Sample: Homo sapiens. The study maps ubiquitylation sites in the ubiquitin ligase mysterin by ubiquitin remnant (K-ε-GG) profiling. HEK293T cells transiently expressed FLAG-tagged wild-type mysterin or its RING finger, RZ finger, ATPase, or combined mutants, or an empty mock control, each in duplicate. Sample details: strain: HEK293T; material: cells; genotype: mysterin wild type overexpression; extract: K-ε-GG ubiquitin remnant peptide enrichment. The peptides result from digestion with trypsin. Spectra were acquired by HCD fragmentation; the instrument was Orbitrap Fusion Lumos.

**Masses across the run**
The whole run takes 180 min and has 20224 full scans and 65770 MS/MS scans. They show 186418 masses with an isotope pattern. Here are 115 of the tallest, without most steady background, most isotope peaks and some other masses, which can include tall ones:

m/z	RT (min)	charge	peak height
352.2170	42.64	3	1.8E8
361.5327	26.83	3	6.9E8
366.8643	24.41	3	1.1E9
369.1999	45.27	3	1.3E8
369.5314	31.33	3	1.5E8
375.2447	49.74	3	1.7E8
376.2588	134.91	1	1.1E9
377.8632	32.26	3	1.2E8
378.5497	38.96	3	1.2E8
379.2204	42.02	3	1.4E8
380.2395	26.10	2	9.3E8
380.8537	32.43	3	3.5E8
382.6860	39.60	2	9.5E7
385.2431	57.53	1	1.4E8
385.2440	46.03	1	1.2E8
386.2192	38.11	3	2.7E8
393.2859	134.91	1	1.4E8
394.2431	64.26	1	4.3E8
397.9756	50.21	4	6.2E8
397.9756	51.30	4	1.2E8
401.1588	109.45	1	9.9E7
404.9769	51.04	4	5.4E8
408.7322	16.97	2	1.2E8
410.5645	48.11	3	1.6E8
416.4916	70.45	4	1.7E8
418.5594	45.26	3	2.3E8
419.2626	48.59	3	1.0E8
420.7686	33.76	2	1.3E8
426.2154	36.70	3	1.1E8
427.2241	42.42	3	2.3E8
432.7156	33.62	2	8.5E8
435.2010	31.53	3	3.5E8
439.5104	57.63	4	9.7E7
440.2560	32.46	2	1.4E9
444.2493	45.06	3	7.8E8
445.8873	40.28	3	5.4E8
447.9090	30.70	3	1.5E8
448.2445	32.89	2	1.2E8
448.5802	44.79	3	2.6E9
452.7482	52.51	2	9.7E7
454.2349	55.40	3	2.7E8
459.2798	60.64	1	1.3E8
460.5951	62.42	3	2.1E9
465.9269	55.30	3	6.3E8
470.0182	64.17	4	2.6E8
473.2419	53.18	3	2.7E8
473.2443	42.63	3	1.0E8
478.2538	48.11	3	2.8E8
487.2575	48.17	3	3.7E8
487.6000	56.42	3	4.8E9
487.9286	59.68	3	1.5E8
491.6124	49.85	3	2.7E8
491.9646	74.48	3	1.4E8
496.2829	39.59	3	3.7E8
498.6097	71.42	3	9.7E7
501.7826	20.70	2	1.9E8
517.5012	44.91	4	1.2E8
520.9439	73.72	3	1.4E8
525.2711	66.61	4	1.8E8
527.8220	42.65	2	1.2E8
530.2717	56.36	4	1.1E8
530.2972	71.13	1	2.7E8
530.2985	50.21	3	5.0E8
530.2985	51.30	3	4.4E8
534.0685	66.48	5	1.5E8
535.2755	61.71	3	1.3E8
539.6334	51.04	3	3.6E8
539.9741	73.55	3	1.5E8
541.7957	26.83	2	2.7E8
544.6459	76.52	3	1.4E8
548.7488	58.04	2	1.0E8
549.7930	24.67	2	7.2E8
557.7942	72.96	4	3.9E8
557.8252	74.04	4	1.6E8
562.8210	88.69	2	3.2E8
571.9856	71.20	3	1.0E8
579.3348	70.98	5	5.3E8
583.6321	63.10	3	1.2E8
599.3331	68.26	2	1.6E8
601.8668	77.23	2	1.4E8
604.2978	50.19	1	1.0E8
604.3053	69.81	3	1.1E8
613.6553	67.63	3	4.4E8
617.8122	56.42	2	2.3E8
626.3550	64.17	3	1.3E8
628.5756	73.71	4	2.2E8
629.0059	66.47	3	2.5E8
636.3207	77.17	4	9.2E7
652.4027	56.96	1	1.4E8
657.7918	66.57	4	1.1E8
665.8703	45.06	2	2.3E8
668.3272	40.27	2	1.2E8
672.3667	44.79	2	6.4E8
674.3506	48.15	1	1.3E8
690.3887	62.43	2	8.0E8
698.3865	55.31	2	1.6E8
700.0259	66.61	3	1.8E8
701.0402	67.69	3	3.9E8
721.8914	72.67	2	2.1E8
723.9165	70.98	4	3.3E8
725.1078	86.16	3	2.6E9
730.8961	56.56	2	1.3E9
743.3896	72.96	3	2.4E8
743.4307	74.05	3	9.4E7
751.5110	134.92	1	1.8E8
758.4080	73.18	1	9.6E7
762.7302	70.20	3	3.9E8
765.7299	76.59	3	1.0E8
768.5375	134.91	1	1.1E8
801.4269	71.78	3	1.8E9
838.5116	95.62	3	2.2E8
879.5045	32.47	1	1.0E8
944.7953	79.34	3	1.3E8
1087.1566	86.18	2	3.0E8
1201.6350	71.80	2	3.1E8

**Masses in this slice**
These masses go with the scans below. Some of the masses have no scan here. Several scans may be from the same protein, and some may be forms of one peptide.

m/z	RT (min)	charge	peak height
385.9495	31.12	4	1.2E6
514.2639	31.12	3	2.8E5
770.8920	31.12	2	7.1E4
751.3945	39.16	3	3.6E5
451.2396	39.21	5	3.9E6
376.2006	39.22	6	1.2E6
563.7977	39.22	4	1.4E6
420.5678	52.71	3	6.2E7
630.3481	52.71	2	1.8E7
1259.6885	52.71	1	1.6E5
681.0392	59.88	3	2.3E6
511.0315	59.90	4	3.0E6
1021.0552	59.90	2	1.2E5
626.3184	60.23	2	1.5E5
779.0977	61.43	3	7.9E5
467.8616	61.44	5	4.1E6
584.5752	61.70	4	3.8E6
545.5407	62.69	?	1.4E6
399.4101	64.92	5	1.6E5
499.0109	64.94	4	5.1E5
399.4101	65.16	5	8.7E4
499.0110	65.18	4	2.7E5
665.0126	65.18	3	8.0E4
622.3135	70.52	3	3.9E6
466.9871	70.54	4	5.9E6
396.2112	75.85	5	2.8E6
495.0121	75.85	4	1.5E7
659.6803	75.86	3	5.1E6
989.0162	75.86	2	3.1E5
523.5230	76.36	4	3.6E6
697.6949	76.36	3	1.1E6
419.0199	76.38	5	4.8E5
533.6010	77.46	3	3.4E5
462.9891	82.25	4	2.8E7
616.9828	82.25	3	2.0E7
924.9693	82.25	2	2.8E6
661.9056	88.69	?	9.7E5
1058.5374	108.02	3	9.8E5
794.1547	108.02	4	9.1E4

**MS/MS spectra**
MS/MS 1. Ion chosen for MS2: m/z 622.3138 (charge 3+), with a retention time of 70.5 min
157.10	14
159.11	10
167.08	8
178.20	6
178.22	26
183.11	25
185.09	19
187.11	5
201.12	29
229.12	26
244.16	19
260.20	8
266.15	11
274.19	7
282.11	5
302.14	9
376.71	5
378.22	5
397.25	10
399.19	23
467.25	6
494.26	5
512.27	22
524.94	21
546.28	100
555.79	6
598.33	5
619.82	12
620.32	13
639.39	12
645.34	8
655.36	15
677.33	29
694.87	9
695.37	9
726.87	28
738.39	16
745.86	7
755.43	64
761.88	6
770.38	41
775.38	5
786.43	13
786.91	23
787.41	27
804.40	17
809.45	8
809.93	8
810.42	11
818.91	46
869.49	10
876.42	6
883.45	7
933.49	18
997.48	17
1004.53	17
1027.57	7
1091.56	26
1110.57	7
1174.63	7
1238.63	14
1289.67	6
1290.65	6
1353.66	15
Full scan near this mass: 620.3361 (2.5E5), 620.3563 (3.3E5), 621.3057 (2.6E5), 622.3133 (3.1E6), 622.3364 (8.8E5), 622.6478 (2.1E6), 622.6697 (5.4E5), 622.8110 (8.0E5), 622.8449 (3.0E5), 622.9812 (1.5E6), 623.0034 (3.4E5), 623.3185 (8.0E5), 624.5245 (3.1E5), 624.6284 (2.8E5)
Ions assigned: 546.28 -> y13+++ | 818.91 -> y13++ | 770.38 -> y12++ | 677.33 -> y10++ | 201.12 -> a2 | 726.87 -> y11++ | 787.41 -> y13-CH4SO++ 13C | 229.12 -> b2 | 1091.56 -> y8 | 399.19 -> internal-DPSV | 786.91 -> y13-CH4SO++ | 512.27 -> b5 | 185.09 -> internal-PS | 933.49 -> y6 | 1004.53 -> y7 | 738.39 -> y12-CH4SO++ | 1353.66 -> y10 | 1238.63 -> y9 | 157.10 -> internal-PS-CO | 786.43 -> y5 | 620.32 -> y9++ 13C | 619.82 -> y9++ | 639.39 -> y4 | 397.25 -> y3 | 159.11 -> internal-SV-CO | 302.14 -> internal-SVD | 695.37 -> y11-CH4SO++ 13C | 694.87 -> y11-CH4SO++ | 167.08 -> internal-PS-H2O | 645.34 -> y10-CH4SO++ | 260.20 -> y2 | 1027.57 -> y8-CH4SO | 1174.63 -> y9-CH4SO | 1289.67 -> y10-CH4SO | 467.25 -> y6++ | 876.42 -> y14++ | 187.11 -> internal-SV | 494.26 -> b5-H2O
Ranking:
  LDPSVDFSAFM(ox)K(gg)HLK, probability 98%
From: E3 ubiquitin-protein ligase RNF213 (RNF213, Q63HN8)

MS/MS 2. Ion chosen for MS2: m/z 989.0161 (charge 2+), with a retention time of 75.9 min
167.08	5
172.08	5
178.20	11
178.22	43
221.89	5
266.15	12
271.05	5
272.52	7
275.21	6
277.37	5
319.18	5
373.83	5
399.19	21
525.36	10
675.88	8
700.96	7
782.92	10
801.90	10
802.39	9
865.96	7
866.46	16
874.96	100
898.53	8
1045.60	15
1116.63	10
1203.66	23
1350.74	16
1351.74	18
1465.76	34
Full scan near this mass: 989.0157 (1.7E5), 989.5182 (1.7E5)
Compared with scan 1, this peptide measures about 112.10 Da heavier. Moved by the same mass: that scan's y5 to 898.53 (y6 here), y6 to 1045.60 (y7 here), y7 to 1116.63 (y8 here), y8 to 1203.66 (y9 here), y9 to 1350.74 (y10 here).
Ions assigned: 874.96 -> y14++ | 1465.76 -> y11 | 1203.66 -> y9 | 399.19 -> internal-DPSV | 1351.74 -> y10 13C | 1350.74 -> y10 | 866.46 -> y14-NH3++ | 1045.60 -> y7 | 1116.63 -> y8 | 525.36 -> y4 | 782.92 -> y12++ | 898.53 -> y6 | 675.88 -> y10++ | 865.96 -> y14-H2O++ | 275.21 -> y2
Ranking:
  LDPSVDFSAFMK(gg)HLKK, probability 98%
From: E3 ubiquitin-protein ligase RNF213 (RNF213, Q63HN8)

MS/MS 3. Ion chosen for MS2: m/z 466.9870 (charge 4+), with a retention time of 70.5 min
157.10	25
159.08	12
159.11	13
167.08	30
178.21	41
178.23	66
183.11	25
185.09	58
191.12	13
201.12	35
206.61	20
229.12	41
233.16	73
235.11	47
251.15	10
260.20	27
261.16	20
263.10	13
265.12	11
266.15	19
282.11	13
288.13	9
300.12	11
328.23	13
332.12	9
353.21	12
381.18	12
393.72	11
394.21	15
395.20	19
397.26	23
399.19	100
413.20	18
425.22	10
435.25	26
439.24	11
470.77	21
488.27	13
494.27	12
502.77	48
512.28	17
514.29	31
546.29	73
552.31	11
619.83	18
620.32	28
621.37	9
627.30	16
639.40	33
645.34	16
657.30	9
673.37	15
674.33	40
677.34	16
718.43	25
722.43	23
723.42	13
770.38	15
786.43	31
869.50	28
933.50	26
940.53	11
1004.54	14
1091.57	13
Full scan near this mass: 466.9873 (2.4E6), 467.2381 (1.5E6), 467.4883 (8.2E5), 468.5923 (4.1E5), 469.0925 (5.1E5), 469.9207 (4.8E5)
The same neutral mass as scan 1, in a different charge state and at about the same time. Recurring here: that scan's y4, y5, y6, y7, y8, y9++, y10++ and y12++.
Ions assigned: 399.19 -> internal-DPSV | 546.29 -> y8++ | 502.77 -> y7++ | 229.12 -> b2 | 201.12 -> a2 | 639.40 -> y4 | 514.29 -> y8-CH4SO++ | 786.43 -> y5 | 869.50 -> y6-CH4SO | 260.20 -> y2 | 933.50 -> y6 | 722.43 -> y5-CH4SO | 397.26 -> y3 | 470.77 -> y7-CH4SO++ | 395.20 -> b4-H2O | 413.20 -> b4 | 619.83 -> y9++ | 512.28 -> b5 | 677.34 -> y10++ | 645.34 -> y10-CH4SO++ | 627.30 -> b6 | 770.38 -> y12++ | 1004.54 -> y7 | 1091.57 -> y8 | 494.27 -> b5-H2O | 393.72 -> y5++
Ranking:
  LDPSVDFSAFM(ox)K(gg)HLK, probability 99%
From: E3 ubiquitin-protein ligase RNF213 (RNF213, Q63HN8)

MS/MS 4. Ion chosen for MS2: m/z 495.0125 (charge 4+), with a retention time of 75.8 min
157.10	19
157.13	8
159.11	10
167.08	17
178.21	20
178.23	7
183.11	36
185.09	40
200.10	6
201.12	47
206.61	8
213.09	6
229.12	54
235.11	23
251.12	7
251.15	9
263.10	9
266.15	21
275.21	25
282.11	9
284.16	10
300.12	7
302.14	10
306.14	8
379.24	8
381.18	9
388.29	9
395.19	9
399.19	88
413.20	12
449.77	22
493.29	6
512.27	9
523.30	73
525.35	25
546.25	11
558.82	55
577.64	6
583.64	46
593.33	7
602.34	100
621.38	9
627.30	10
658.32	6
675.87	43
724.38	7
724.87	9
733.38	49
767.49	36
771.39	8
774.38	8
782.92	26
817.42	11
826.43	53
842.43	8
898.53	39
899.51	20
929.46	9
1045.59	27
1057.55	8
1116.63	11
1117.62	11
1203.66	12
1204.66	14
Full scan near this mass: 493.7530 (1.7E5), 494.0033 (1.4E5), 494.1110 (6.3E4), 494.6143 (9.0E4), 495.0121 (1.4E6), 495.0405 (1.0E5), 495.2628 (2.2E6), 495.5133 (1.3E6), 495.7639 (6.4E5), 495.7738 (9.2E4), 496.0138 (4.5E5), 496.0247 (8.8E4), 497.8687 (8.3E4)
Same neutral mass as scan 2, at another charge and at about the same time. Recurring here: that scan's y2, y4, y6, y7, y8, y9, y10++ and y12++.
Ions assigned: 602.34 -> y9++ | 399.19 -> internal-DPSV | 523.30 -> y7++ | 558.82 -> y8++ | 229.12 -> b2 | 826.43 -> y13++ | 733.38 -> y11++ | 201.12 -> a2 | 583.64 -> y14+++ | 675.87 -> y10++ | 185.09 -> internal-PS | 898.53 -> y6 | 767.49 -> y5 | 1045.59 -> y7 | 782.92 -> y12++ | 275.21 -> y2 | 525.35 -> y4 | 235.11 -> internal-FS | 449.77 -> y6++ | 266.15 -> internal-PSV-H2O | 157.10 -> internal-PS-CO | 167.08 -> internal-PS-H2O | 1204.66 -> y9 13C | 413.20 -> b4 | 1203.66 -> y9 | 546.25 -> internal-PSVDF | 1116.63 -> y8 | 817.42 -> y13-H2O++ | 627.30 -> b6 | 302.14 -> internal-SVD | 284.16 -> internal-PSV | 724.87 -> y11-NH3++ | 251.15 -> internal-HL | 282.11 -> internal-DPS-H2O | 395.19 -> b4-H2O | 263.10 -> internal-DF | 512.27 -> b5 | 388.29 -> y3 | 621.38 -> internal-K(gg)HLK | 306.14 -> internal-FSA | 379.24 -> internal-HLK | 300.12 -> internal-DPS | 593.33 -> y9-H2O++ | 724.38 -> y11-H2O++ | 658.32 -> internal-FMK(gg)H | 493.29 -> internal-K(gg)HL | 213.09 -> internal-DP
Ranking:
  LDPSVDFSAFMK(gg)HLKK, probability 99%
From: E3 ubiquitin-protein ligase RNF213 (RNF213, Q63HN8)

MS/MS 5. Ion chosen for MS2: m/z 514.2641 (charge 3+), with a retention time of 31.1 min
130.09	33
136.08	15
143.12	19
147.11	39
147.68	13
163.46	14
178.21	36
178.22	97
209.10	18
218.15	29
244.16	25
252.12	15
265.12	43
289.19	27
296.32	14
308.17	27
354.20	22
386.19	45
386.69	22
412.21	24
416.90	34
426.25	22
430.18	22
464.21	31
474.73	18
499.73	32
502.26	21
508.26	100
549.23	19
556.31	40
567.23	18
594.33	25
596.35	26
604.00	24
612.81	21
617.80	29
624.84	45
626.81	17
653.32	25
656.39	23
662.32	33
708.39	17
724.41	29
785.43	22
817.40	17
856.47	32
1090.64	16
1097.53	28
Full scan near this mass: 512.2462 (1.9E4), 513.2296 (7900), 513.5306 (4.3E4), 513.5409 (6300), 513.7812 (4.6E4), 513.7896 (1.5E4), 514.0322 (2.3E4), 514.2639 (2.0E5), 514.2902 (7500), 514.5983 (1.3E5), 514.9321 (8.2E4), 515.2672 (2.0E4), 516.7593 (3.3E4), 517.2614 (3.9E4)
Ions assigned: 508.26 -> parent-H2O+++ | 624.84 -> y11++ | 265.12 -> a2 | 556.31 -> y10++ | 147.11 -> y1 | 416.90 -> y11+++ | 130.09 -> y1-NH3 | 662.32 -> b11++ | 499.73 -> b8-H2O++ | 464.21 -> b7-H2O++ | 724.41 -> y7 | 218.15 -> y2 | 617.80 -> b10-H2O++ | 1097.53 -> b9-H2O | 289.19 -> y3 | 308.17 -> internal-AVH | 596.35 -> y6 | 653.32 -> b11-H2O++ | 430.18 -> b3 | 354.20 -> y7-NH3++ | 426.25 -> y4 | 549.23 -> b4-H2O | 567.23 -> b4 | 209.10 -> internal-HA | 626.81 -> b10++ | 136.08 -> immonium Y
Ranking:
  EYHHLHQAVHAAK, probability 99%
From: E3 ubiquitin-protein ligase RNF213 (RNF213, Q63HN8)

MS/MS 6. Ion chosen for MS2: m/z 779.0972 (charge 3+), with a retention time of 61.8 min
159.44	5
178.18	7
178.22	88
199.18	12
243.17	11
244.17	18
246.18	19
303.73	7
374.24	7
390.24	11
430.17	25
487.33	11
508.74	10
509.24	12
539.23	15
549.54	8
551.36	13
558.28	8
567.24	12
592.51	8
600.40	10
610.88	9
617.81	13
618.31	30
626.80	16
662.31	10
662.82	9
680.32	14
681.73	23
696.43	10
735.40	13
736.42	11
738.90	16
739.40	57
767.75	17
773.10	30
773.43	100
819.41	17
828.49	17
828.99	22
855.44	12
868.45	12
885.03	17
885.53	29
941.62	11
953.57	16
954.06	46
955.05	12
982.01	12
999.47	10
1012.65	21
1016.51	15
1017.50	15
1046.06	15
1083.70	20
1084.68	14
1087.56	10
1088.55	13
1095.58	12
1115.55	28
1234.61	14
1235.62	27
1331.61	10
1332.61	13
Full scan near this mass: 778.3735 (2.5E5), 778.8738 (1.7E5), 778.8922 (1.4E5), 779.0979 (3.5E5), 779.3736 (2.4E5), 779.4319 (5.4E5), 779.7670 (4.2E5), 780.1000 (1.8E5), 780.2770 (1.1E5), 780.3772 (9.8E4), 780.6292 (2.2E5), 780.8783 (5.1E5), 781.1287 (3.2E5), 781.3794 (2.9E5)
Against scan 5, this peptide measures about 794.50 Da heavier. Shared peaks include that scan's b3, b4 and b10++. Shifted by that mass, divided by the ion's charge: scan 5's y1 to 941.62 (y7 here), y2 to 1012.65 (y8 here), y3 to 1083.70 (y9 here), y10++ to 953.57 (y16++ here), y11+++ to 681.73 (y17+++ here).
Ions assigned: 773.43 -> parent-NH3+++ | 773.10 -> parent-H2O+++ | 885.53 -> y15++ 13C | 1115.55 -> b9 | 430.17 -> b3 | 681.73 -> y17+++ | 828.99 -> y14++ 13C | 1012.65 -> y8 | 1083.70 -> y9 | 246.18 -> y2 | 244.17 -> y4++ | 885.03 -> y15++ | 828.49 -> y14++ | 626.80 -> b10++ | 953.57 -> y16++ | 539.23 -> a4 | 680.32 -> b5 | 1234.61 -> b10-H2O | 617.81 -> b10-H2O++ | 567.24 -> b4 | 868.45 -> b14++ | 509.24 -> b8++ 13C | 941.62 -> y7 | 487.33 -> y4 | 662.31 -> b5-H2O | 508.74 -> b8++ | 600.40 -> y5 | 610.88 -> y10++ | 558.28 -> b9++ | 374.24 -> y3
Ranking:
  EYHHLHQAVHAAK(gg)VILQVK, probability 99%
From: E3 ubiquitin-protein ligase RNF213 (RNF213, Q63HN8)

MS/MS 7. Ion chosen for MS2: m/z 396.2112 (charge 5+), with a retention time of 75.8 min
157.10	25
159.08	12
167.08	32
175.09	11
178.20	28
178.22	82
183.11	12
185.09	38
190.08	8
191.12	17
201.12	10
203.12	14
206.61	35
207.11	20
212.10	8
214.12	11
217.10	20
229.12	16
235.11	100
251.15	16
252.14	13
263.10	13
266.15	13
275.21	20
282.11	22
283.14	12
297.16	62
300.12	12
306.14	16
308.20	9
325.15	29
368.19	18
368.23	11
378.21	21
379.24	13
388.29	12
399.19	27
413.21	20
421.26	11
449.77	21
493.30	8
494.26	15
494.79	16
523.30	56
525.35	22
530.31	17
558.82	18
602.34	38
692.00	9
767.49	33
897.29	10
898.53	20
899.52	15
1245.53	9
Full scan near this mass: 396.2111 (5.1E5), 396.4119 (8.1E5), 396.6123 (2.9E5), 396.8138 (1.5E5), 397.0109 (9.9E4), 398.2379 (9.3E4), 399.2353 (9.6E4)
Same neutral mass as scan 4, in a different charge state and at about the same time. Shared peaks include scan 4's y3, y4, y5, y6, y6++, y7++, y8++ and y9++.
Ions assigned: 523.30 -> y7++ | 602.34 -> y9++ | 767.49 -> y5 | 399.19 -> internal-DPSV | 525.35 -> y4 | 282.11 -> internal-DPS-H2O | 449.77 -> y6++ | 413.21 -> b4 | 275.21 -> y2 | 898.53 -> y6 | 558.82 -> y8++ | 229.12 -> b2 | 306.14 -> internal-FSA | 494.26 -> b5-H2O | 379.24 -> internal-HLK | 388.29 -> y3 | 300.12 -> internal-DPS | 201.12 -> a2
Ranking:
  LDPSVDFSAFMK(gg)HLKK, probability 99%
From: E3 ubiquitin-protein ligase RNF213 (RNF213, Q63HN8)

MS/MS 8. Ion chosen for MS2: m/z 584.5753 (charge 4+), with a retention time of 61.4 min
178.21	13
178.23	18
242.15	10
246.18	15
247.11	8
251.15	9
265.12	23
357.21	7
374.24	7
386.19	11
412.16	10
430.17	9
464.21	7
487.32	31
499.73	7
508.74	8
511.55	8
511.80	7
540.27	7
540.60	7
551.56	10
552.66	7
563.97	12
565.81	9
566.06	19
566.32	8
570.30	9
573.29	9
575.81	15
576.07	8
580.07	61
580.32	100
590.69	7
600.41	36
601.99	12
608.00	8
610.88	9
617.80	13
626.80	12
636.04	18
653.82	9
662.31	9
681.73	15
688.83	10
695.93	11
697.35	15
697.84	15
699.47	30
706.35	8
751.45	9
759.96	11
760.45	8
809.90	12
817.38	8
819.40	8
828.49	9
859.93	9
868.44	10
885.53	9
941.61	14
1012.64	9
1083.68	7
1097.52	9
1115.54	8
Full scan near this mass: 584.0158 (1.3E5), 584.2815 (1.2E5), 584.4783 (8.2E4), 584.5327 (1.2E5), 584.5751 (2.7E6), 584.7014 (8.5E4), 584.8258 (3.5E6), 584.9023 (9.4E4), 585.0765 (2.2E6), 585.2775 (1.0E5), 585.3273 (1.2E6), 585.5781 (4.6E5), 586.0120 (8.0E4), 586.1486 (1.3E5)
Same neutral mass as scan 6, at another charge and at about the same time. Recurring here: that scan's y4, y5, y7, y8, y9, y10++, y14++ and y17+++.
Ions assigned: 580.32 -> parent-NH3++++ | 580.07 -> parent-H2O++++ | 600.41 -> y5 | 487.32 -> y4 | 699.47 -> y6 | 265.12 -> a2 | 636.04 -> y16+++ | 697.84 -> b12++ | 681.73 -> y17+++ | 246.18 -> y2 | 941.61 -> y7 | 617.80 -> b10-H2O++ | 809.90 -> b13-H2O++ | 626.80 -> b10++ | 759.96 -> y13++ | 695.93 -> y12++ | 688.83 -> b12-H2O++ | 412.16 -> b3-H2O | 242.15 -> internal-LQ | 868.44 -> b14++ | 653.82 -> b11-NH3++ | 859.93 -> b14-NH3++ | 1012.64 -> y8 | 828.49 -> y14++ | 1097.52 -> b9-H2O | 251.15 -> internal-HL | 610.88 -> y10++ | 430.17 -> b3 | 662.31 -> b11++ | 751.45 -> y13-NH3++ | 511.55 -> y17++++ | 1115.54 -> b9 | 508.74 -> b8++ | 817.38 -> b6 | 511.80 -> y17++++ 13C | 464.21 -> b7-H2O++ | 357.21 -> y3-NH3 | 374.24 -> y3 | 499.73 -> b8-H2O++ | 1083.68 -> y9 | 552.66 -> y14+++
Ranking:
  EYHHLHQAVHAAK(gg)VILQVK, probability 99%
From: E3 ubiquitin-protein ligase RNF213 (RNF213, Q63HN8)

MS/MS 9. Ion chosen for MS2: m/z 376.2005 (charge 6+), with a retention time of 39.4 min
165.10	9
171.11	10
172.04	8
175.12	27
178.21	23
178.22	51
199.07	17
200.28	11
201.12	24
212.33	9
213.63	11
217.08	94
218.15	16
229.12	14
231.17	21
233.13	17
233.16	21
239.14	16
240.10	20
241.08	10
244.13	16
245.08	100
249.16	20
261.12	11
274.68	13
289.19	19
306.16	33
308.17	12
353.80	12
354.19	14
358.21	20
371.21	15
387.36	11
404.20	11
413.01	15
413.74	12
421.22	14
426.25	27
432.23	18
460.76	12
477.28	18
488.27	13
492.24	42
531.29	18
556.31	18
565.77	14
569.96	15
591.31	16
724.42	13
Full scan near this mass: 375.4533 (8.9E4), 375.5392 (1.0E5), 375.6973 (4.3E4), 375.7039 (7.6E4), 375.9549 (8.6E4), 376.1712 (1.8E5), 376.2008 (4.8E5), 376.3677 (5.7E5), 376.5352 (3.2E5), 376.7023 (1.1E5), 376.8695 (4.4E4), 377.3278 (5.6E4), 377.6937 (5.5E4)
Against scan 5, this peptide measures about 711.39 Da heavier. Shared peaks include scan 5's y2, y3, y4 and y10++.
Ions assigned: 426.25 -> y4 | 201.12 -> a2 | 289.19 -> y3 | 556.31 -> y10++ | 218.15 -> y2 | 371.21 -> y10+++ | 354.19 -> y7-NH3++ | 421.22 -> b6++ | 229.12 -> b2 | 213.63 -> y4++
Ranking:
  VEQIK(gg)EYHHLHQAVHAAK, probability 90%
From: E3 ubiquitin-protein ligase RNF213 (RNF213, Q63HN8)

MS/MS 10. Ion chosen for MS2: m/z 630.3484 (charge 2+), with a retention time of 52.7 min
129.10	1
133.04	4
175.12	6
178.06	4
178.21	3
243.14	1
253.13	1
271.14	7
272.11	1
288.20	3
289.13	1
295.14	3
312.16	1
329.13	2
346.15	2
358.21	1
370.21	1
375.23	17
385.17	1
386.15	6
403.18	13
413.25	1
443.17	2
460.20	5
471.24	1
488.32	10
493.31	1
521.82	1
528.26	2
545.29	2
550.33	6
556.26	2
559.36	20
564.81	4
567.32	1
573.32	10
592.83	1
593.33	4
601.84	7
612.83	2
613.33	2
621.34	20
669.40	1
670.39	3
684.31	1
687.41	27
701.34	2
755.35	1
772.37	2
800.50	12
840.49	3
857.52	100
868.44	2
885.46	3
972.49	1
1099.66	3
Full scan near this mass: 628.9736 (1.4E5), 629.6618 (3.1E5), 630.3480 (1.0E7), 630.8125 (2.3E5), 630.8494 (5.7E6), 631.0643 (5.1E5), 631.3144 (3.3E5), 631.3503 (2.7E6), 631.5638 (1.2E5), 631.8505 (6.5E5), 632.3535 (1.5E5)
Ions assigned: 857.52 -> y8 | 687.41 -> y6 | 559.36 -> y5 | 621.34 -> parent-H2O++ | 375.23 -> y3 | 403.18 -> b2 | 800.50 -> y7 | 488.32 -> y4 | 386.15 -> b2-NH3 | 175.12 -> y1 | 550.33 -> y9++ | 460.20 -> b3 | 133.04 -> a1 | 288.20 -> y2 | 840.49 -> y8-NH3 | 885.46 -> b7 | 1099.66 -> y9 | 670.39 -> y6-NH3 | 701.34 -> b5 | 772.37 -> b6 | 556.26 -> b4-NH3 | 868.44 -> b7-NH3 | 443.17 -> b3-NH3 | 684.31 -> b5-NH3 | 413.25 -> internal-K(gg)GL | 669.40 -> y6-H2O | 972.49 -> b8 | 755.35 -> b6-NH3 | 370.21 -> internal-GLQA | 385.17 -> b2-H2O | 358.21 -> y3-NH3
Ranking:
  C(cam)K(gg)GLQALSLR, probability 99%
From: E3 ubiquitin-protein ligase RNF213 (RNF213, Q63HN8)

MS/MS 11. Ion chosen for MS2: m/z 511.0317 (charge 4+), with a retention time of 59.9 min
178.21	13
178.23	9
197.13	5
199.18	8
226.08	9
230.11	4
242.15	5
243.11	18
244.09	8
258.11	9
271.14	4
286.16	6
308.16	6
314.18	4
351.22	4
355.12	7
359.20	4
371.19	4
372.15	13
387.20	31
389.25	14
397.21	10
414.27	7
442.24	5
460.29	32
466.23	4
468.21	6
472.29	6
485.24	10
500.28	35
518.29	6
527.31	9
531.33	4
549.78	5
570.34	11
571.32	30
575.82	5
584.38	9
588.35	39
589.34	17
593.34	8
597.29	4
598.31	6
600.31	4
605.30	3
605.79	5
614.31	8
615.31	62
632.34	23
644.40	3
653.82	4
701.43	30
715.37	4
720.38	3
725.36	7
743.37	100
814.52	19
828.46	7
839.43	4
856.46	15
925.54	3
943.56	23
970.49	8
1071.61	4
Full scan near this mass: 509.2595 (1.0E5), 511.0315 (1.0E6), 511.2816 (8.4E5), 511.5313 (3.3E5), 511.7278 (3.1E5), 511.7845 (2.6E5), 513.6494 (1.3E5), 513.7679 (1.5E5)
Ions assigned: 743.37 -> b6 | 615.31 -> b5 | 588.35 -> y4 | 500.28 -> b4 | 460.29 -> y3 | 387.20 -> b3 | 571.32 -> y4-NH3 | 701.43 -> y5 | 632.34 -> b15+++ | 943.56 -> y7 | 814.52 -> y6 | 243.11 -> internal-NQ | 856.46 -> b7 | 389.25 -> y2 | 372.15 -> internal-NQE | 570.34 -> y4-H2O | 485.24 -> internal-INQE | 527.31 -> y8-H2O++ | 258.11 -> internal-QE | 614.31 -> b10++ | 244.09 -> internal-DQ | 970.49 -> b8 | 593.34 -> y9++ | 828.46 -> a7 | 725.36 -> b6-H2O | 286.16 -> b2 | 472.29 -> y7++ | 308.16 -> b5++ | 549.78 -> b9++ | 242.15 -> internal-QI | 442.24 -> internal-QAK(gg) | 605.79 -> b10-NH3++ | 314.18 -> internal-AK(gg) | 1071.61 -> y8 | 351.22 -> y5++ | 359.20 -> a3 | 230.11 -> internal-QE-CO | 839.43 -> b7-NH3 | 715.37 -> a6 | 371.19 -> internal-QEL | 925.54 -> y7-H2O | 605.30 -> b10-H2O++
Ranking:
  RETLDQINQELIQAK(gg)K, probability 99%
From: E3 ubiquitin-protein ligase RNF213 (RNF213, Q63HN8)

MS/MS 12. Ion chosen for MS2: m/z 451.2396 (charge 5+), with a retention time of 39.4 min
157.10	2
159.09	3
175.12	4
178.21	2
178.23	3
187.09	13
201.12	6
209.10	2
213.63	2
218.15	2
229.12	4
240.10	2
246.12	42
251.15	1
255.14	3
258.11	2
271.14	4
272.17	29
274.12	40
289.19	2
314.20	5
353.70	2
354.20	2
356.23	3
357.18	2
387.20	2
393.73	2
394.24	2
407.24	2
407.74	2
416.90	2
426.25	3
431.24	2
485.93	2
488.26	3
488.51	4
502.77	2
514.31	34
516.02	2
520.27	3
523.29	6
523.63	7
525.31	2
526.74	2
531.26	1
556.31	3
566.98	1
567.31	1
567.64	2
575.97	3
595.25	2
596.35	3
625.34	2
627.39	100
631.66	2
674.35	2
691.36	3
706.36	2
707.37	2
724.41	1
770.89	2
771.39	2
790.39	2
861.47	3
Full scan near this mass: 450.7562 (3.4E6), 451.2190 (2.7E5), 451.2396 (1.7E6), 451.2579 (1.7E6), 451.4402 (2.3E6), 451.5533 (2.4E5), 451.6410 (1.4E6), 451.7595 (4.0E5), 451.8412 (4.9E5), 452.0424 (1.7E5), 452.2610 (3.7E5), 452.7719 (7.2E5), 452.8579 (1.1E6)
The same neutral mass as scan 9, at another charge and at about the same time. Recurring here: that scan's b2, y2, y3, y4, y4++ and y10++.
Ions assigned: 201.12 -> a2 | 229.12 -> b2 | 426.25 -> y4 | 596.35 -> y6 | 556.31 -> y10++ | 861.47 -> y8 | 289.19 -> y3 | 431.24 -> y8++ | 218.15 -> y2 | 525.31 -> y5 | 707.37 -> y7-NH3 | 354.20 -> y7-NH3++ | 416.90 -> y11+++ | 771.39 -> y13++ 13C | 357.18 -> b3 | 706.36 -> y12++ | 213.63 -> y4++ | 770.89 -> y13++ | 724.41 -> y7
Ranking:
  VEQIK(gg)EYHHLHQAVHAAK, probability 90%
From: E3 ubiquitin-protein ligase RNF213 (RNF213, Q63HN8)

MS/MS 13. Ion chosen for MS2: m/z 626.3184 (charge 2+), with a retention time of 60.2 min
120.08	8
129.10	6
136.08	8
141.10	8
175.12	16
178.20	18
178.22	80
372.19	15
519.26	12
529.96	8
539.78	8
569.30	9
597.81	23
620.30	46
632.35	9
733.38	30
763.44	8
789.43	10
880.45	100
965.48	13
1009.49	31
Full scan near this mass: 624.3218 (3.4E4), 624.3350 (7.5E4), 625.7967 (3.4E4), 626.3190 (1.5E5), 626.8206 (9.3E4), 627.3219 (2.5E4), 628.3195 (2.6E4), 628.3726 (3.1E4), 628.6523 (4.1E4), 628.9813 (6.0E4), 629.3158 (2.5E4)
Ions assigned: 880.45 -> y6 | 620.30 -> y4 | 1009.49 -> y7 | 733.38 -> y5 | 175.12 -> y1 | 372.19 -> b2 | 519.26 -> b3 | 632.35 -> b4 | 120.08 -> immonium F
Ranking:
  K(gg)EFIC(cam)WVR, probability 99%
From: E3 ubiquitin-protein ligase RNF213 (RNF213, Q63HN8)

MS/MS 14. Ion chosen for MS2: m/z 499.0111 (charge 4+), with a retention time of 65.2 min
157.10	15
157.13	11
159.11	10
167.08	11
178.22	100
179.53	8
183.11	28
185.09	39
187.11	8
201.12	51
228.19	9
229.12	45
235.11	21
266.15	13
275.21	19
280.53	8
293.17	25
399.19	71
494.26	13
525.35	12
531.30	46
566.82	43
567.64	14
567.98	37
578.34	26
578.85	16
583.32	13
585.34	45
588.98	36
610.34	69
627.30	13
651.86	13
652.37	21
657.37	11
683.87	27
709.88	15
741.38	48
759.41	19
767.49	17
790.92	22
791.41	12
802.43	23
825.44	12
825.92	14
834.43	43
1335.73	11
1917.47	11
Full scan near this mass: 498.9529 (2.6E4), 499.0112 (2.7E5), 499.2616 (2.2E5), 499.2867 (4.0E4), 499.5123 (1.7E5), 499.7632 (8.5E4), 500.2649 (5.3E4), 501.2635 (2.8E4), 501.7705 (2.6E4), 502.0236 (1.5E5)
Relative to scan 4, the neutral mass is about 15.99 Da heavier. The peaks in common include that scan's b2, b6, y2, y4 and y5. Shifted by that mass, divided by the ion's charge: scan 4's y7++ to 531.30, y8++ to 566.82, y9++ to 610.34, y10++ to 683.87, y11++ to 741.38.
Ions assigned: 399.19 -> internal-DPSV | 610.34 -> y9++ | 201.12 -> a2 | 741.38 -> y11++ | 531.30 -> y7++ | 229.12 -> b2 | 566.82 -> y8++ | 834.43 -> y13++ | 185.09 -> internal-PS | 588.98 -> y14+++ | 683.87 -> y10++ | 578.34 -> y9-CH4SO++ | 802.43 -> y13-CH4SO++ | 790.92 -> y12++ | 235.11 -> internal-FS | 275.21 -> y2 | 767.49 -> y5 | 157.10 -> internal-PS-CO | 825.92 -> y13-NH3++ | 627.30 -> b6 | 494.26 -> b5-H2O | 525.35 -> y4 | 825.44 -> y13-H2O++ | 167.08 -> internal-PS-H2O | 159.11 -> internal-SV-CO | 187.11 -> internal-SV
Ranking:
  LDPSVDFSAFM(ox)K(gg)HLKK, probability 98%
From: E3 ubiquitin-protein ligase RNF213 (RNF213, Q63HN8)

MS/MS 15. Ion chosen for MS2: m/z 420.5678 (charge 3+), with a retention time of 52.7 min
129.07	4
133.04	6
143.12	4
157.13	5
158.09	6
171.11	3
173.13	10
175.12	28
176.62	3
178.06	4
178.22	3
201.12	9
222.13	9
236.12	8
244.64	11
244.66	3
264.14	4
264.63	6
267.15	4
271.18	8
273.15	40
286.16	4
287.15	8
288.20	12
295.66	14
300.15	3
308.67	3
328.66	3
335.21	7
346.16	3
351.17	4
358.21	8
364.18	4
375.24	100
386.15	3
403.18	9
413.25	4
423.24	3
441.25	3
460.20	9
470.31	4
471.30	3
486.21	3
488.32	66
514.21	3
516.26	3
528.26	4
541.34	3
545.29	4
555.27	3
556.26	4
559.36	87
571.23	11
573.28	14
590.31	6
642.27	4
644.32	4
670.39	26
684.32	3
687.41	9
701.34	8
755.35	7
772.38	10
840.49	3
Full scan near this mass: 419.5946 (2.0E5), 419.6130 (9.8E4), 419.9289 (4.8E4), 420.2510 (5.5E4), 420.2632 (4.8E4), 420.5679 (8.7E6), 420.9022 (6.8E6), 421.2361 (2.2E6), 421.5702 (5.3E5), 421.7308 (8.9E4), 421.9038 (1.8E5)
The same neutral mass as scan 10, in a different charge state and at about the same time. Shared peaks include that scan's b5, b6, y1, y2, y3, y4, y5 and y6.
Ions assigned: 375.24 -> y3 | 559.36 -> y5 | 488.32 -> y4 | 175.12 -> y1 | 670.39 -> y6-NH3 | 573.28 -> b4 | 288.20 -> y2 | 772.38 -> b6 | 173.13 -> internal-LS-CO | 403.18 -> b2 | 201.12 -> internal-LS | 687.41 -> y6 | 460.20 -> b3 | 701.34 -> b5 | 358.21 -> y3-NH3 | 271.18 -> y2-NH3 | 287.15 -> b4++ | 335.21 -> y6-H2O++ | 755.35 -> b6-NH3 | 133.04 -> a1 | 158.09 -> y1-NH3 | 545.29 -> a4 | 143.12 -> internal-GL-CO | 556.26 -> b4-NH3 | 351.17 -> b5++ | 470.31 -> y4-H2O | 413.25 -> internal-K(gg)GL | 244.66 -> y4++ | 555.27 -> b4-H2O | 840.49 -> y8-NH3 | 386.15 -> b2-NH3 | 684.32 -> b5-NH3 | 171.11 -> internal-GL
Ranking:
  C(cam)K(gg)GLQALSLR, probability 99%
From: E3 ubiquitin-protein ligase RNF213 (RNF213, Q63HN8)

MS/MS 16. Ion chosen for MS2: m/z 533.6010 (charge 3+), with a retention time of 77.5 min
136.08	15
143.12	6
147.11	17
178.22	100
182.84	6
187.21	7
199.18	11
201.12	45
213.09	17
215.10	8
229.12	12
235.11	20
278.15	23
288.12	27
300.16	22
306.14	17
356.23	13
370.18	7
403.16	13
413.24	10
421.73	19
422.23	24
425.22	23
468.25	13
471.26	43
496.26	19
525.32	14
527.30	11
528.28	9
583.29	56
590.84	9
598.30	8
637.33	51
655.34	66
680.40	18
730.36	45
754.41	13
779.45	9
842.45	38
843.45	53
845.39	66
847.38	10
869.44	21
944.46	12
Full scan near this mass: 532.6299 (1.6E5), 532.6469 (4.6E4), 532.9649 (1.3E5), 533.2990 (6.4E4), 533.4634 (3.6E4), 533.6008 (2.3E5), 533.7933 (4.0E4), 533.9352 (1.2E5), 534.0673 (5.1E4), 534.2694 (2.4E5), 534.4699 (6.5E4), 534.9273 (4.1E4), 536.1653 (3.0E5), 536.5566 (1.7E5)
Ions assigned: 655.34 -> b5 | 845.39 -> y7 | 583.29 -> y5 | 637.33 -> b5-H2O | 730.36 -> y6 | 201.12 -> internal-LD-CO | 471.26 -> b3 | 278.15 -> y2 | 425.22 -> y3 | 869.44 -> b7 | 235.11 -> internal-FS | 496.26 -> y4 | 306.14 -> internal-FSA | 213.09 -> internal-DP | 147.11 -> y1 | 754.41 -> b6 | 356.23 -> b2 | 229.12 -> internal-LD | 944.46 -> y8 | 215.10 -> internal-VD
Ranking:
  K(gg)LDPSVDFSAFMK, probability 99%
From: E3 ubiquitin-protein ligase RNF213 (RNF213, Q63HN8)

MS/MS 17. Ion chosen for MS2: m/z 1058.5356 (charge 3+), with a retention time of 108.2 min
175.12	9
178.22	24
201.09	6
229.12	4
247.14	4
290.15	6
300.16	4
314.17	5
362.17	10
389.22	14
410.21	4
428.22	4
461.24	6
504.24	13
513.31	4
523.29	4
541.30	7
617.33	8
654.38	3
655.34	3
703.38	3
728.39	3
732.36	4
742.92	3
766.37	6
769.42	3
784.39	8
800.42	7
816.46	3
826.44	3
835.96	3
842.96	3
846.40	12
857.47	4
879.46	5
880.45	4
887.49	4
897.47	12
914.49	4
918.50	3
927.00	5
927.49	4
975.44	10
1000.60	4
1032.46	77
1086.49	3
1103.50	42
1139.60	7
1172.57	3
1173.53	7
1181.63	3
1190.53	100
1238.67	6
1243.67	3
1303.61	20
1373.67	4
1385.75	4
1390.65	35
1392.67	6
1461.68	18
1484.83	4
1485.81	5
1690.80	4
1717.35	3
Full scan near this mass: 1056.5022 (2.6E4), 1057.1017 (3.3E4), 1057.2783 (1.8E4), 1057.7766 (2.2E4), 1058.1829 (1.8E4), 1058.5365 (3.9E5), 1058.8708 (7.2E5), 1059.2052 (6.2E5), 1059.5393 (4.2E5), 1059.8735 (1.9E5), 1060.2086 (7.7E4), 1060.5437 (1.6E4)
Ions assigned: 1190.53 -> y11 | 1032.46 -> y9 | 1103.50 -> y10 | 1390.65 -> y13 | 1303.61 -> y12 | 1461.68 -> y14 | 389.22 -> y3 | 504.24 -> y4 | 897.47 -> b9 | 846.40 -> y7 | 975.44 -> y8 | 362.17 -> internal-FVD | 175.12 -> y1 | 617.33 -> y5 | 784.39 -> b8 | 541.30 -> b6 | 800.42 -> b14++ | 1139.60 -> b10 | 1238.67 -> b11 | 290.15 -> y2 | 766.37 -> b8-H2O | 461.24 -> internal-VFVD | 201.09 -> b2 | 879.46 -> b9-H2O | 927.00 -> b17-H2O++ | 314.17 -> b3 | 927.49 -> b17-NH3++ | 410.21 -> b5-H2O | 428.22 -> b5 | 523.29 -> b6-H2O | 300.16 -> y5-H2O++ | 1385.75 -> b12 | 513.31 -> a6 | 732.36 -> y6 | 880.45 -> b9-NH3 | 1484.83 -> b13 | 229.12 -> internal-DL | 655.34 -> b7 | 742.92 -> b13++ | 1086.49 -> y10-NH3
Ranking:
  EALGGINELK(gg)VFVDLASISAGENDIDVDR, probability 99%
From: E3 ubiquitin-protein ligase RNF213 (RNF213, Q63HN8)

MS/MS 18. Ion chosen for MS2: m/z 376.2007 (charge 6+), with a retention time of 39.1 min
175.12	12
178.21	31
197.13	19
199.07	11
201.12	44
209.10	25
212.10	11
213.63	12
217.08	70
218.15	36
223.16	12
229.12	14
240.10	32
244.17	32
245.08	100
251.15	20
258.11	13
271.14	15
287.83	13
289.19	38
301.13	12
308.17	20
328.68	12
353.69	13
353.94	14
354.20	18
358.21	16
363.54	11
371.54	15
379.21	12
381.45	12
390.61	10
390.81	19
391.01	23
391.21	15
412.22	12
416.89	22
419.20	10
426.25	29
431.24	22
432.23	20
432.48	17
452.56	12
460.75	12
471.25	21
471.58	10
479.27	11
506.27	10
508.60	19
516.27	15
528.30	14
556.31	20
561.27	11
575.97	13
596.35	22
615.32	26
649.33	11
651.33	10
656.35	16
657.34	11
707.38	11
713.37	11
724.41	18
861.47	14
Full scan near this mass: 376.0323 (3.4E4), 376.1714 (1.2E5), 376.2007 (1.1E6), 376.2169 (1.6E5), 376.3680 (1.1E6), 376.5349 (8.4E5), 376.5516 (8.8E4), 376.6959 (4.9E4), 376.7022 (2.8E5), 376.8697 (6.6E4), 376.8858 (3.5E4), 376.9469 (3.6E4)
The same neutral mass as scan 12, in a different charge state and at about the same time. Recurring here: scan 12's y4, y4++, y6, y7, y8, y8++, y10++ and y11+++.
Ions assigned: 201.12 -> a2 | 289.19 -> y3 | 218.15 -> y2 | 426.25 -> y4 | 431.24 -> y8++ | 416.89 -> y11+++ | 596.35 -> y6 | 471.25 -> y12+++ | 556.31 -> y10++ | 354.20 -> y7-NH3++ | 724.41 -> y7 | 516.27 -> internal-HLHQ | 229.12 -> b2 | 861.47 -> y8 | 287.83 -> y8+++ | 412.22 -> b6-H2O++ | 213.63 -> y4++ | 707.38 -> y7-NH3 | 479.27 -> y9-NH3++
Ranking:
  VEQIK(gg)EYHHLHQAVHAAK, probability 99%
From: E3 ubiquitin-protein ligase RNF213 (RNF213, Q63HN8)

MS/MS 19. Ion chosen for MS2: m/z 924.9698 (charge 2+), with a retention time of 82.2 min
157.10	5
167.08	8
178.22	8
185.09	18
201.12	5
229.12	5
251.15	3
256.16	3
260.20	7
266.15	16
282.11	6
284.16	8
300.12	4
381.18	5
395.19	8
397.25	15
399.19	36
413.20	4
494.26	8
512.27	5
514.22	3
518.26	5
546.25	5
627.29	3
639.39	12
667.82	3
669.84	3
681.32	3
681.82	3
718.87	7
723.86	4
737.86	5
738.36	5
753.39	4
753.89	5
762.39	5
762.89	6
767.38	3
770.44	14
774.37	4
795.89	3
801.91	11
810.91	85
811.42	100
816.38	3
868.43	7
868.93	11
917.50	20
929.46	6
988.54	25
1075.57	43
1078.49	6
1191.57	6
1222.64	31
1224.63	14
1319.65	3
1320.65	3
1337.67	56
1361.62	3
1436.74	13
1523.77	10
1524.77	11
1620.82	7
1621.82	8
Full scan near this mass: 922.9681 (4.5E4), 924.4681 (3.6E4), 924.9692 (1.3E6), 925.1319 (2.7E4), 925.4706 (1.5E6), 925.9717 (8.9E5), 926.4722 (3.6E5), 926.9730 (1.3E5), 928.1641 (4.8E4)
Against scan 3, the neutral mass is about 15.99 Da lighter. Shared peaks include scan 3's b2, b4, b5, b6, y2, y3 and y4. Moved by the same mass, divided by the ion's charge: scan 3's y5 to 770.44, y6 to 917.50, y7 to 988.54, y8 to 1075.57, y12++ to 762.39.
Ions assigned: 811.42 -> y13++ 13C | 810.91 -> y13++ | 1337.67 -> y10 | 1075.57 -> y8 | 399.19 -> internal-DPSV | 1222.64 -> y9 | 988.54 -> y7 | 917.50 -> y6 | 185.09 -> internal-PS | 266.15 -> internal-PSV-H2O | 397.25 -> y3 | 770.44 -> y5 | 1436.74 -> y11 | 639.39 -> y4 | 1524.77 -> y12 13C | 801.91 -> y13-H2O++ | 868.93 -> y14++ 13C | 1523.77 -> y12 | 1621.82 -> y13 13C | 284.16 -> internal-PSV | 167.08 -> internal-PS-H2O | 494.26 -> b5-H2O | 395.19 -> b4-H2O | 1620.82 -> y13 | 718.87 -> y11++ | 868.43 -> y14++ | 260.20 -> y2 | 282.11 -> internal-DPS-H2O | 762.89 -> y12++ 13C | 512.27 -> b5 | 201.12 -> a2 | 546.25 -> internal-PSVDF | 157.10 -> internal-PS-CO | 229.12 -> b2 | 762.39 -> y12++ | 753.89 -> y12-H2O++ 13C | 413.20 -> b4 | 774.37 -> b7 | 753.39 -> y12-H2O++ | 300.12 -> internal-DPS | 251.15 -> internal-HL | 1320.65 -> y10-NH3 | 1319.65 -> y10-H2O | 627.29 -> b6
Ranking:
  LDPSVDFSAFMK(gg)HLK, probability 99%
From: E3 ubiquitin-protein ligase RNF213 (RNF213, Q63HN8)

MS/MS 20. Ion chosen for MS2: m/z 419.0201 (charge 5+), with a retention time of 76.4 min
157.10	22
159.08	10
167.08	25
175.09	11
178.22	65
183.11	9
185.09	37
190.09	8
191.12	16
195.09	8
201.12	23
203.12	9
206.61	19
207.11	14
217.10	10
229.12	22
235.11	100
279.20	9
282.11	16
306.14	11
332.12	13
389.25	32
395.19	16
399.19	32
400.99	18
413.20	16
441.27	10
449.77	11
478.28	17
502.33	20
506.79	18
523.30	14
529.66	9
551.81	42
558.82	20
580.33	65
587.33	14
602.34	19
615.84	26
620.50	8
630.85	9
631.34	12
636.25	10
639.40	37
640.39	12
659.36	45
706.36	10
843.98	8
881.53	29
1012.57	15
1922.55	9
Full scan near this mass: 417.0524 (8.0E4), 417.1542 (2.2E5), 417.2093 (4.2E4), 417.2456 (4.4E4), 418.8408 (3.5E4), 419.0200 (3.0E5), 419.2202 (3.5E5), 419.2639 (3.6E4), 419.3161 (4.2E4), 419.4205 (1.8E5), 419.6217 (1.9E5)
Compared with scan 4, the neutral mass is about 114.04 Da heavier. Shared peaks include scan 4's b2 and b4. Moved by the same mass: scan 4's y2 to 389.25, y3 to 502.33, y4 to 639.40, y5 to 881.53, y6 to 1012.57.
Ions assigned: 580.33 -> y7++ | 659.36 -> y9++ | 639.40 -> y4 | 389.25 -> y2 | 399.19 -> internal-DPSV | 881.53 -> y5 | 615.84 -> y8++ | 201.12 -> a2 | 229.12 -> b2 | 502.33 -> y3 | 506.79 -> y6++ | 413.20 -> b4 | 395.19 -> b4-H2O | 1012.57 -> y6 | 306.14 -> internal-FSA | 441.27 -> y5++
Ranking:
  LDPSVDFSAFMK(gg)HLK(gg)K, probability 90%
From: E3 ubiquitin-protein ligase RNF213 (RNF213, Q63HN8)

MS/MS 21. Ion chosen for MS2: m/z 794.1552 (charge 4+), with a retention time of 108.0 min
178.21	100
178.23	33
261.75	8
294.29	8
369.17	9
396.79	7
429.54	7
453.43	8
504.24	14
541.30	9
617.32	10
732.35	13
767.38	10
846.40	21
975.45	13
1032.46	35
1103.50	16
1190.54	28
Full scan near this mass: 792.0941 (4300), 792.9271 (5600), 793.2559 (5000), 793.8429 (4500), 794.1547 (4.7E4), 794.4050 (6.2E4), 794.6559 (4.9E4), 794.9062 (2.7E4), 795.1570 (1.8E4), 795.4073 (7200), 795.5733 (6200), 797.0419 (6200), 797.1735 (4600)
Same neutral mass as scan 17, at another charge and at about the same time. Recurring here: that scan's y4, y5, y6, y7, y8, y9, y10 and y11.
Ions assigned: 1032.46 -> y9 | 1190.54 -> y11 | 846.40 -> y7 | 1103.50 -> y10 | 504.24 -> y4 | 732.35 -> y6 | 975.45 -> y8 | 617.32 -> y5 | 541.30 -> b6
Ranking:
  EALGGINELK(gg)VFVDLASISAGENDIDVDR, probability 90%
From: E3 ubiquitin-protein ligase RNF213 (RNF213, Q63HN8)

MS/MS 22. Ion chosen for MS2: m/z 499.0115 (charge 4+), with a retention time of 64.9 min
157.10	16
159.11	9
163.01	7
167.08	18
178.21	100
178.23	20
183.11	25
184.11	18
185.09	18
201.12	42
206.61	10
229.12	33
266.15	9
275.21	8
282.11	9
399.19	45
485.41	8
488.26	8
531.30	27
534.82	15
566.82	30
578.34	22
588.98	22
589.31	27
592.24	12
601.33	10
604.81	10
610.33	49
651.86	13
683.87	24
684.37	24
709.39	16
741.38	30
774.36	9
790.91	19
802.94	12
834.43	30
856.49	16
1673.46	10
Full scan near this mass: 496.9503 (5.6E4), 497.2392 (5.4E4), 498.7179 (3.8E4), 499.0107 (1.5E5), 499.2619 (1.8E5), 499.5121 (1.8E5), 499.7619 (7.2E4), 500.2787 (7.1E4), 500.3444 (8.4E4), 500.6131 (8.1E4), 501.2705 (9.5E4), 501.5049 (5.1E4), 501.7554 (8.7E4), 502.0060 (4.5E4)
Same precursor as scan 14 and at about the same time. The peaks in common include scan 14's y7++, y8++, y9++, y10++, y11++, y12++, y13++ and y14+++.
Ions assigned: 610.33 -> y9++ | 399.19 -> internal-DPSV | 201.12 -> a2 | 229.12 -> b2 | 566.82 -> y8++ | 741.38 -> y11++ | 834.43 -> y13++ | 531.30 -> y7++ | 589.31 -> y14+++ 13C | 684.37 -> y10++ 13C | 683.87 -> y10++ | 588.98 -> y14+++ | 578.34 -> y9-CH4SO++ | 790.91 -> y12++ | 167.08 -> internal-PS-H2O | 185.09 -> internal-PS | 157.10 -> internal-PS-CO | 534.82 -> y8-CH4SO++ | 651.86 -> y10-CH4SO++ | 601.33 -> y9-H2O++ | 774.36 -> b7 | 275.21 -> y2
Ranking:
  LDPSVDFSAFM(ox)K(gg)HLKK, probability 90%
  LDPSVDFSAFM(ox)KHLK(gg)K, probability 5%
These differ only in where the modification sits.
From: E3 ubiquitin-protein ligase RNF213 (RNF213, Q63HN8)

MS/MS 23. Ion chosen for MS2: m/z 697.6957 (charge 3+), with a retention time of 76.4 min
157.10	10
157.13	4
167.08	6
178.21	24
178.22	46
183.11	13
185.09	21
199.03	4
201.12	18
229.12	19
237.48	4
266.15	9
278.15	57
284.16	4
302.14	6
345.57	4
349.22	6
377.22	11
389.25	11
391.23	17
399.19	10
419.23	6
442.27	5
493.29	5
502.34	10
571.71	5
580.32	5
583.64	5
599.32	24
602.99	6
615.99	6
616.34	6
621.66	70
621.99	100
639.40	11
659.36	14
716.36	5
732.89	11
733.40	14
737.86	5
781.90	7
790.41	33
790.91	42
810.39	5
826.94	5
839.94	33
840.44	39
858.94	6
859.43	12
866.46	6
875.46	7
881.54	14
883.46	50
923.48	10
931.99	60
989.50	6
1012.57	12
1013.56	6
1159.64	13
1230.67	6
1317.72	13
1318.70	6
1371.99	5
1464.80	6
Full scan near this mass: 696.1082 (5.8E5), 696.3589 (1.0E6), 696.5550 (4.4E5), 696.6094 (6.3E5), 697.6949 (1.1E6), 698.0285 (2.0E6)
Same neutral mass as scan 20, at another charge and at about the same time. Recurring here: scan 20's b2, y2, y3, y4, y5, y6, y7++ and y9++.
Ions assigned: 621.99 -> y14+++ 13C | 621.66 -> y14+++ | 931.99 -> y14++ | 883.46 -> y13++ | 790.91 -> y11++ 13C | 840.44 -> y12++ 13C | 839.94 -> y12++ | 790.41 -> y11++ | 229.12 -> b2 | 201.12 -> a2 | 733.40 -> y10++ 13C | 659.36 -> y9++ | 881.54 -> y5 | 1317.72 -> y9 | 1159.64 -> y7 | 1012.57 -> y6 | 639.40 -> y4 | 732.89 -> y10++ | 389.25 -> y2 | 502.34 -> y3 | 923.48 -> y14-NH3++ | 399.19 -> internal-DPSV | 266.15 -> internal-PSV-H2O | 781.90 -> y11-NH3++ | 1230.67 -> y8 | 302.14 -> internal-SVD | 989.50 -> y15++ | 1464.80 -> y10 | 580.32 -> y7++ | 493.29 -> internal-K(gg)HL | 284.16 -> internal-PSV
Ranking:
  LDPSVDFSAFMK(gg)HLK(gg)K, probability 75%
  LDPSVDFSAFMK(gg)HLKK(gg), probability 10%
These differ only in where the modification sits.
From: E3 ubiquitin-protein ligase RNF213 (RNF213, Q63HN8)

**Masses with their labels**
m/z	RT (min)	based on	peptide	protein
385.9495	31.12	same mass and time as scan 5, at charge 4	EYHHLHQAVHAAK	RNF213
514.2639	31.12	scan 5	EYHHLHQAVHAAK	RNF213
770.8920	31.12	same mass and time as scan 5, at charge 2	EYHHLHQAVHAAK	RNF213
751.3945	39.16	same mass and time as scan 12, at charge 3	VEQIK(gg)EYHHLHQAVHAAK	RNF213
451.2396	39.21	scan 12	VEQIK(gg)EYHHLHQAVHAAK	RNF213
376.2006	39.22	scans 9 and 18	VEQIK(gg)EYHHLHQAVHAAK	RNF213
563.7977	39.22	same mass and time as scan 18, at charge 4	VEQIK(gg)EYHHLHQAVHAAK	RNF213
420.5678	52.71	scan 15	C(cam)K(gg)GLQALSLR	RNF213
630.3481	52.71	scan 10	C(cam)K(gg)GLQALSLR	RNF213
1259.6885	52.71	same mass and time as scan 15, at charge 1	C(cam)K(gg)GLQALSLR	RNF213
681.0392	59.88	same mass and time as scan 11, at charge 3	RETLDQINQELIQAK(gg)K	RNF213
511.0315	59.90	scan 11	RETLDQINQELIQAK(gg)K	RNF213
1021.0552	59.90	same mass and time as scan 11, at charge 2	RETLDQINQELIQAK(gg)K	RNF213
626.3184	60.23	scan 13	K(gg)EFIC(cam)WVR	RNF213
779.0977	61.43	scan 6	EYHHLHQAVHAAK(gg)VILQVK	RNF213
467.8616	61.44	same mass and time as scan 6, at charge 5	EYHHLHQAVHAAK(gg)VILQVK	RNF213
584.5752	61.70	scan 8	EYHHLHQAVHAAK(gg)VILQVK	RNF213
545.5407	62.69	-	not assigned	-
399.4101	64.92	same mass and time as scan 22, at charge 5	LDPSVDFSAFM(ox)K(gg)HLKK (site uncertain)	RNF213
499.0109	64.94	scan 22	LDPSVDFSAFM(ox)K(gg)HLKK (site uncertain)	RNF213
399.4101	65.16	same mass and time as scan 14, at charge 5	LDPSVDFSAFM(ox)K(gg)HLKK	RNF213
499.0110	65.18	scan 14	LDPSVDFSAFM(ox)K(gg)HLKK	RNF213
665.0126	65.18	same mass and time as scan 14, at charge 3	LDPSVDFSAFM(ox)K(gg)HLKK	RNF213
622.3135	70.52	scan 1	LDPSVDFSAFM(ox)K(gg)HLK	RNF213
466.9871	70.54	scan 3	LDPSVDFSAFM(ox)K(gg)HLK	RNF213
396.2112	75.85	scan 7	LDPSVDFSAFMK(gg)HLKK	RNF213
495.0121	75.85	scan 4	LDPSVDFSAFMK(gg)HLKK	RNF213
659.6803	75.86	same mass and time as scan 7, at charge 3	LDPSVDFSAFMK(gg)HLKK	RNF213
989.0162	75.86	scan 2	LDPSVDFSAFMK(gg)HLKK	RNF213
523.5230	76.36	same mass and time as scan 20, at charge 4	LDPSVDFSAFMK(gg)HLK(gg)K	RNF213
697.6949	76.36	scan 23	LDPSVDFSAFMK(gg)HLK(gg)K (site uncertain)	RNF213
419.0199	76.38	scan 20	LDPSVDFSAFMK(gg)HLK(gg)K	RNF213
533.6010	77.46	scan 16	K(gg)LDPSVDFSAFMK	RNF213
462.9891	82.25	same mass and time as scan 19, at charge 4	LDPSVDFSAFMK(gg)HLK	RNF213
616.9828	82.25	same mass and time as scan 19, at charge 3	LDPSVDFSAFMK(gg)HLK	RNF213
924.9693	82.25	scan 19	LDPSVDFSAFMK(gg)HLK	RNF213
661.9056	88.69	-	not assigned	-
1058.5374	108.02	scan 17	EALGGINELK(gg)VFVDLASISAGENDIDVDR	RNF213
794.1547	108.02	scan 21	EALGGINELK(gg)VFVDLASISAGENDIDVDR	RNF213

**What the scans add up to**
- Scans 1, 2, 3, 4, 5, 6, 7, 8, 9, 10, 11, 12, 13, 14, 15, 16, 17, 18, 19, 20, 21, 22 and 23: 10 peptides of E3 ubiquitin-protein ligase RNF213 (RNF213, Q63HN8). These scans cover residues 1340-1363, 1390-1405, 1415-1461 and 1478-1494 of its 5207 residues.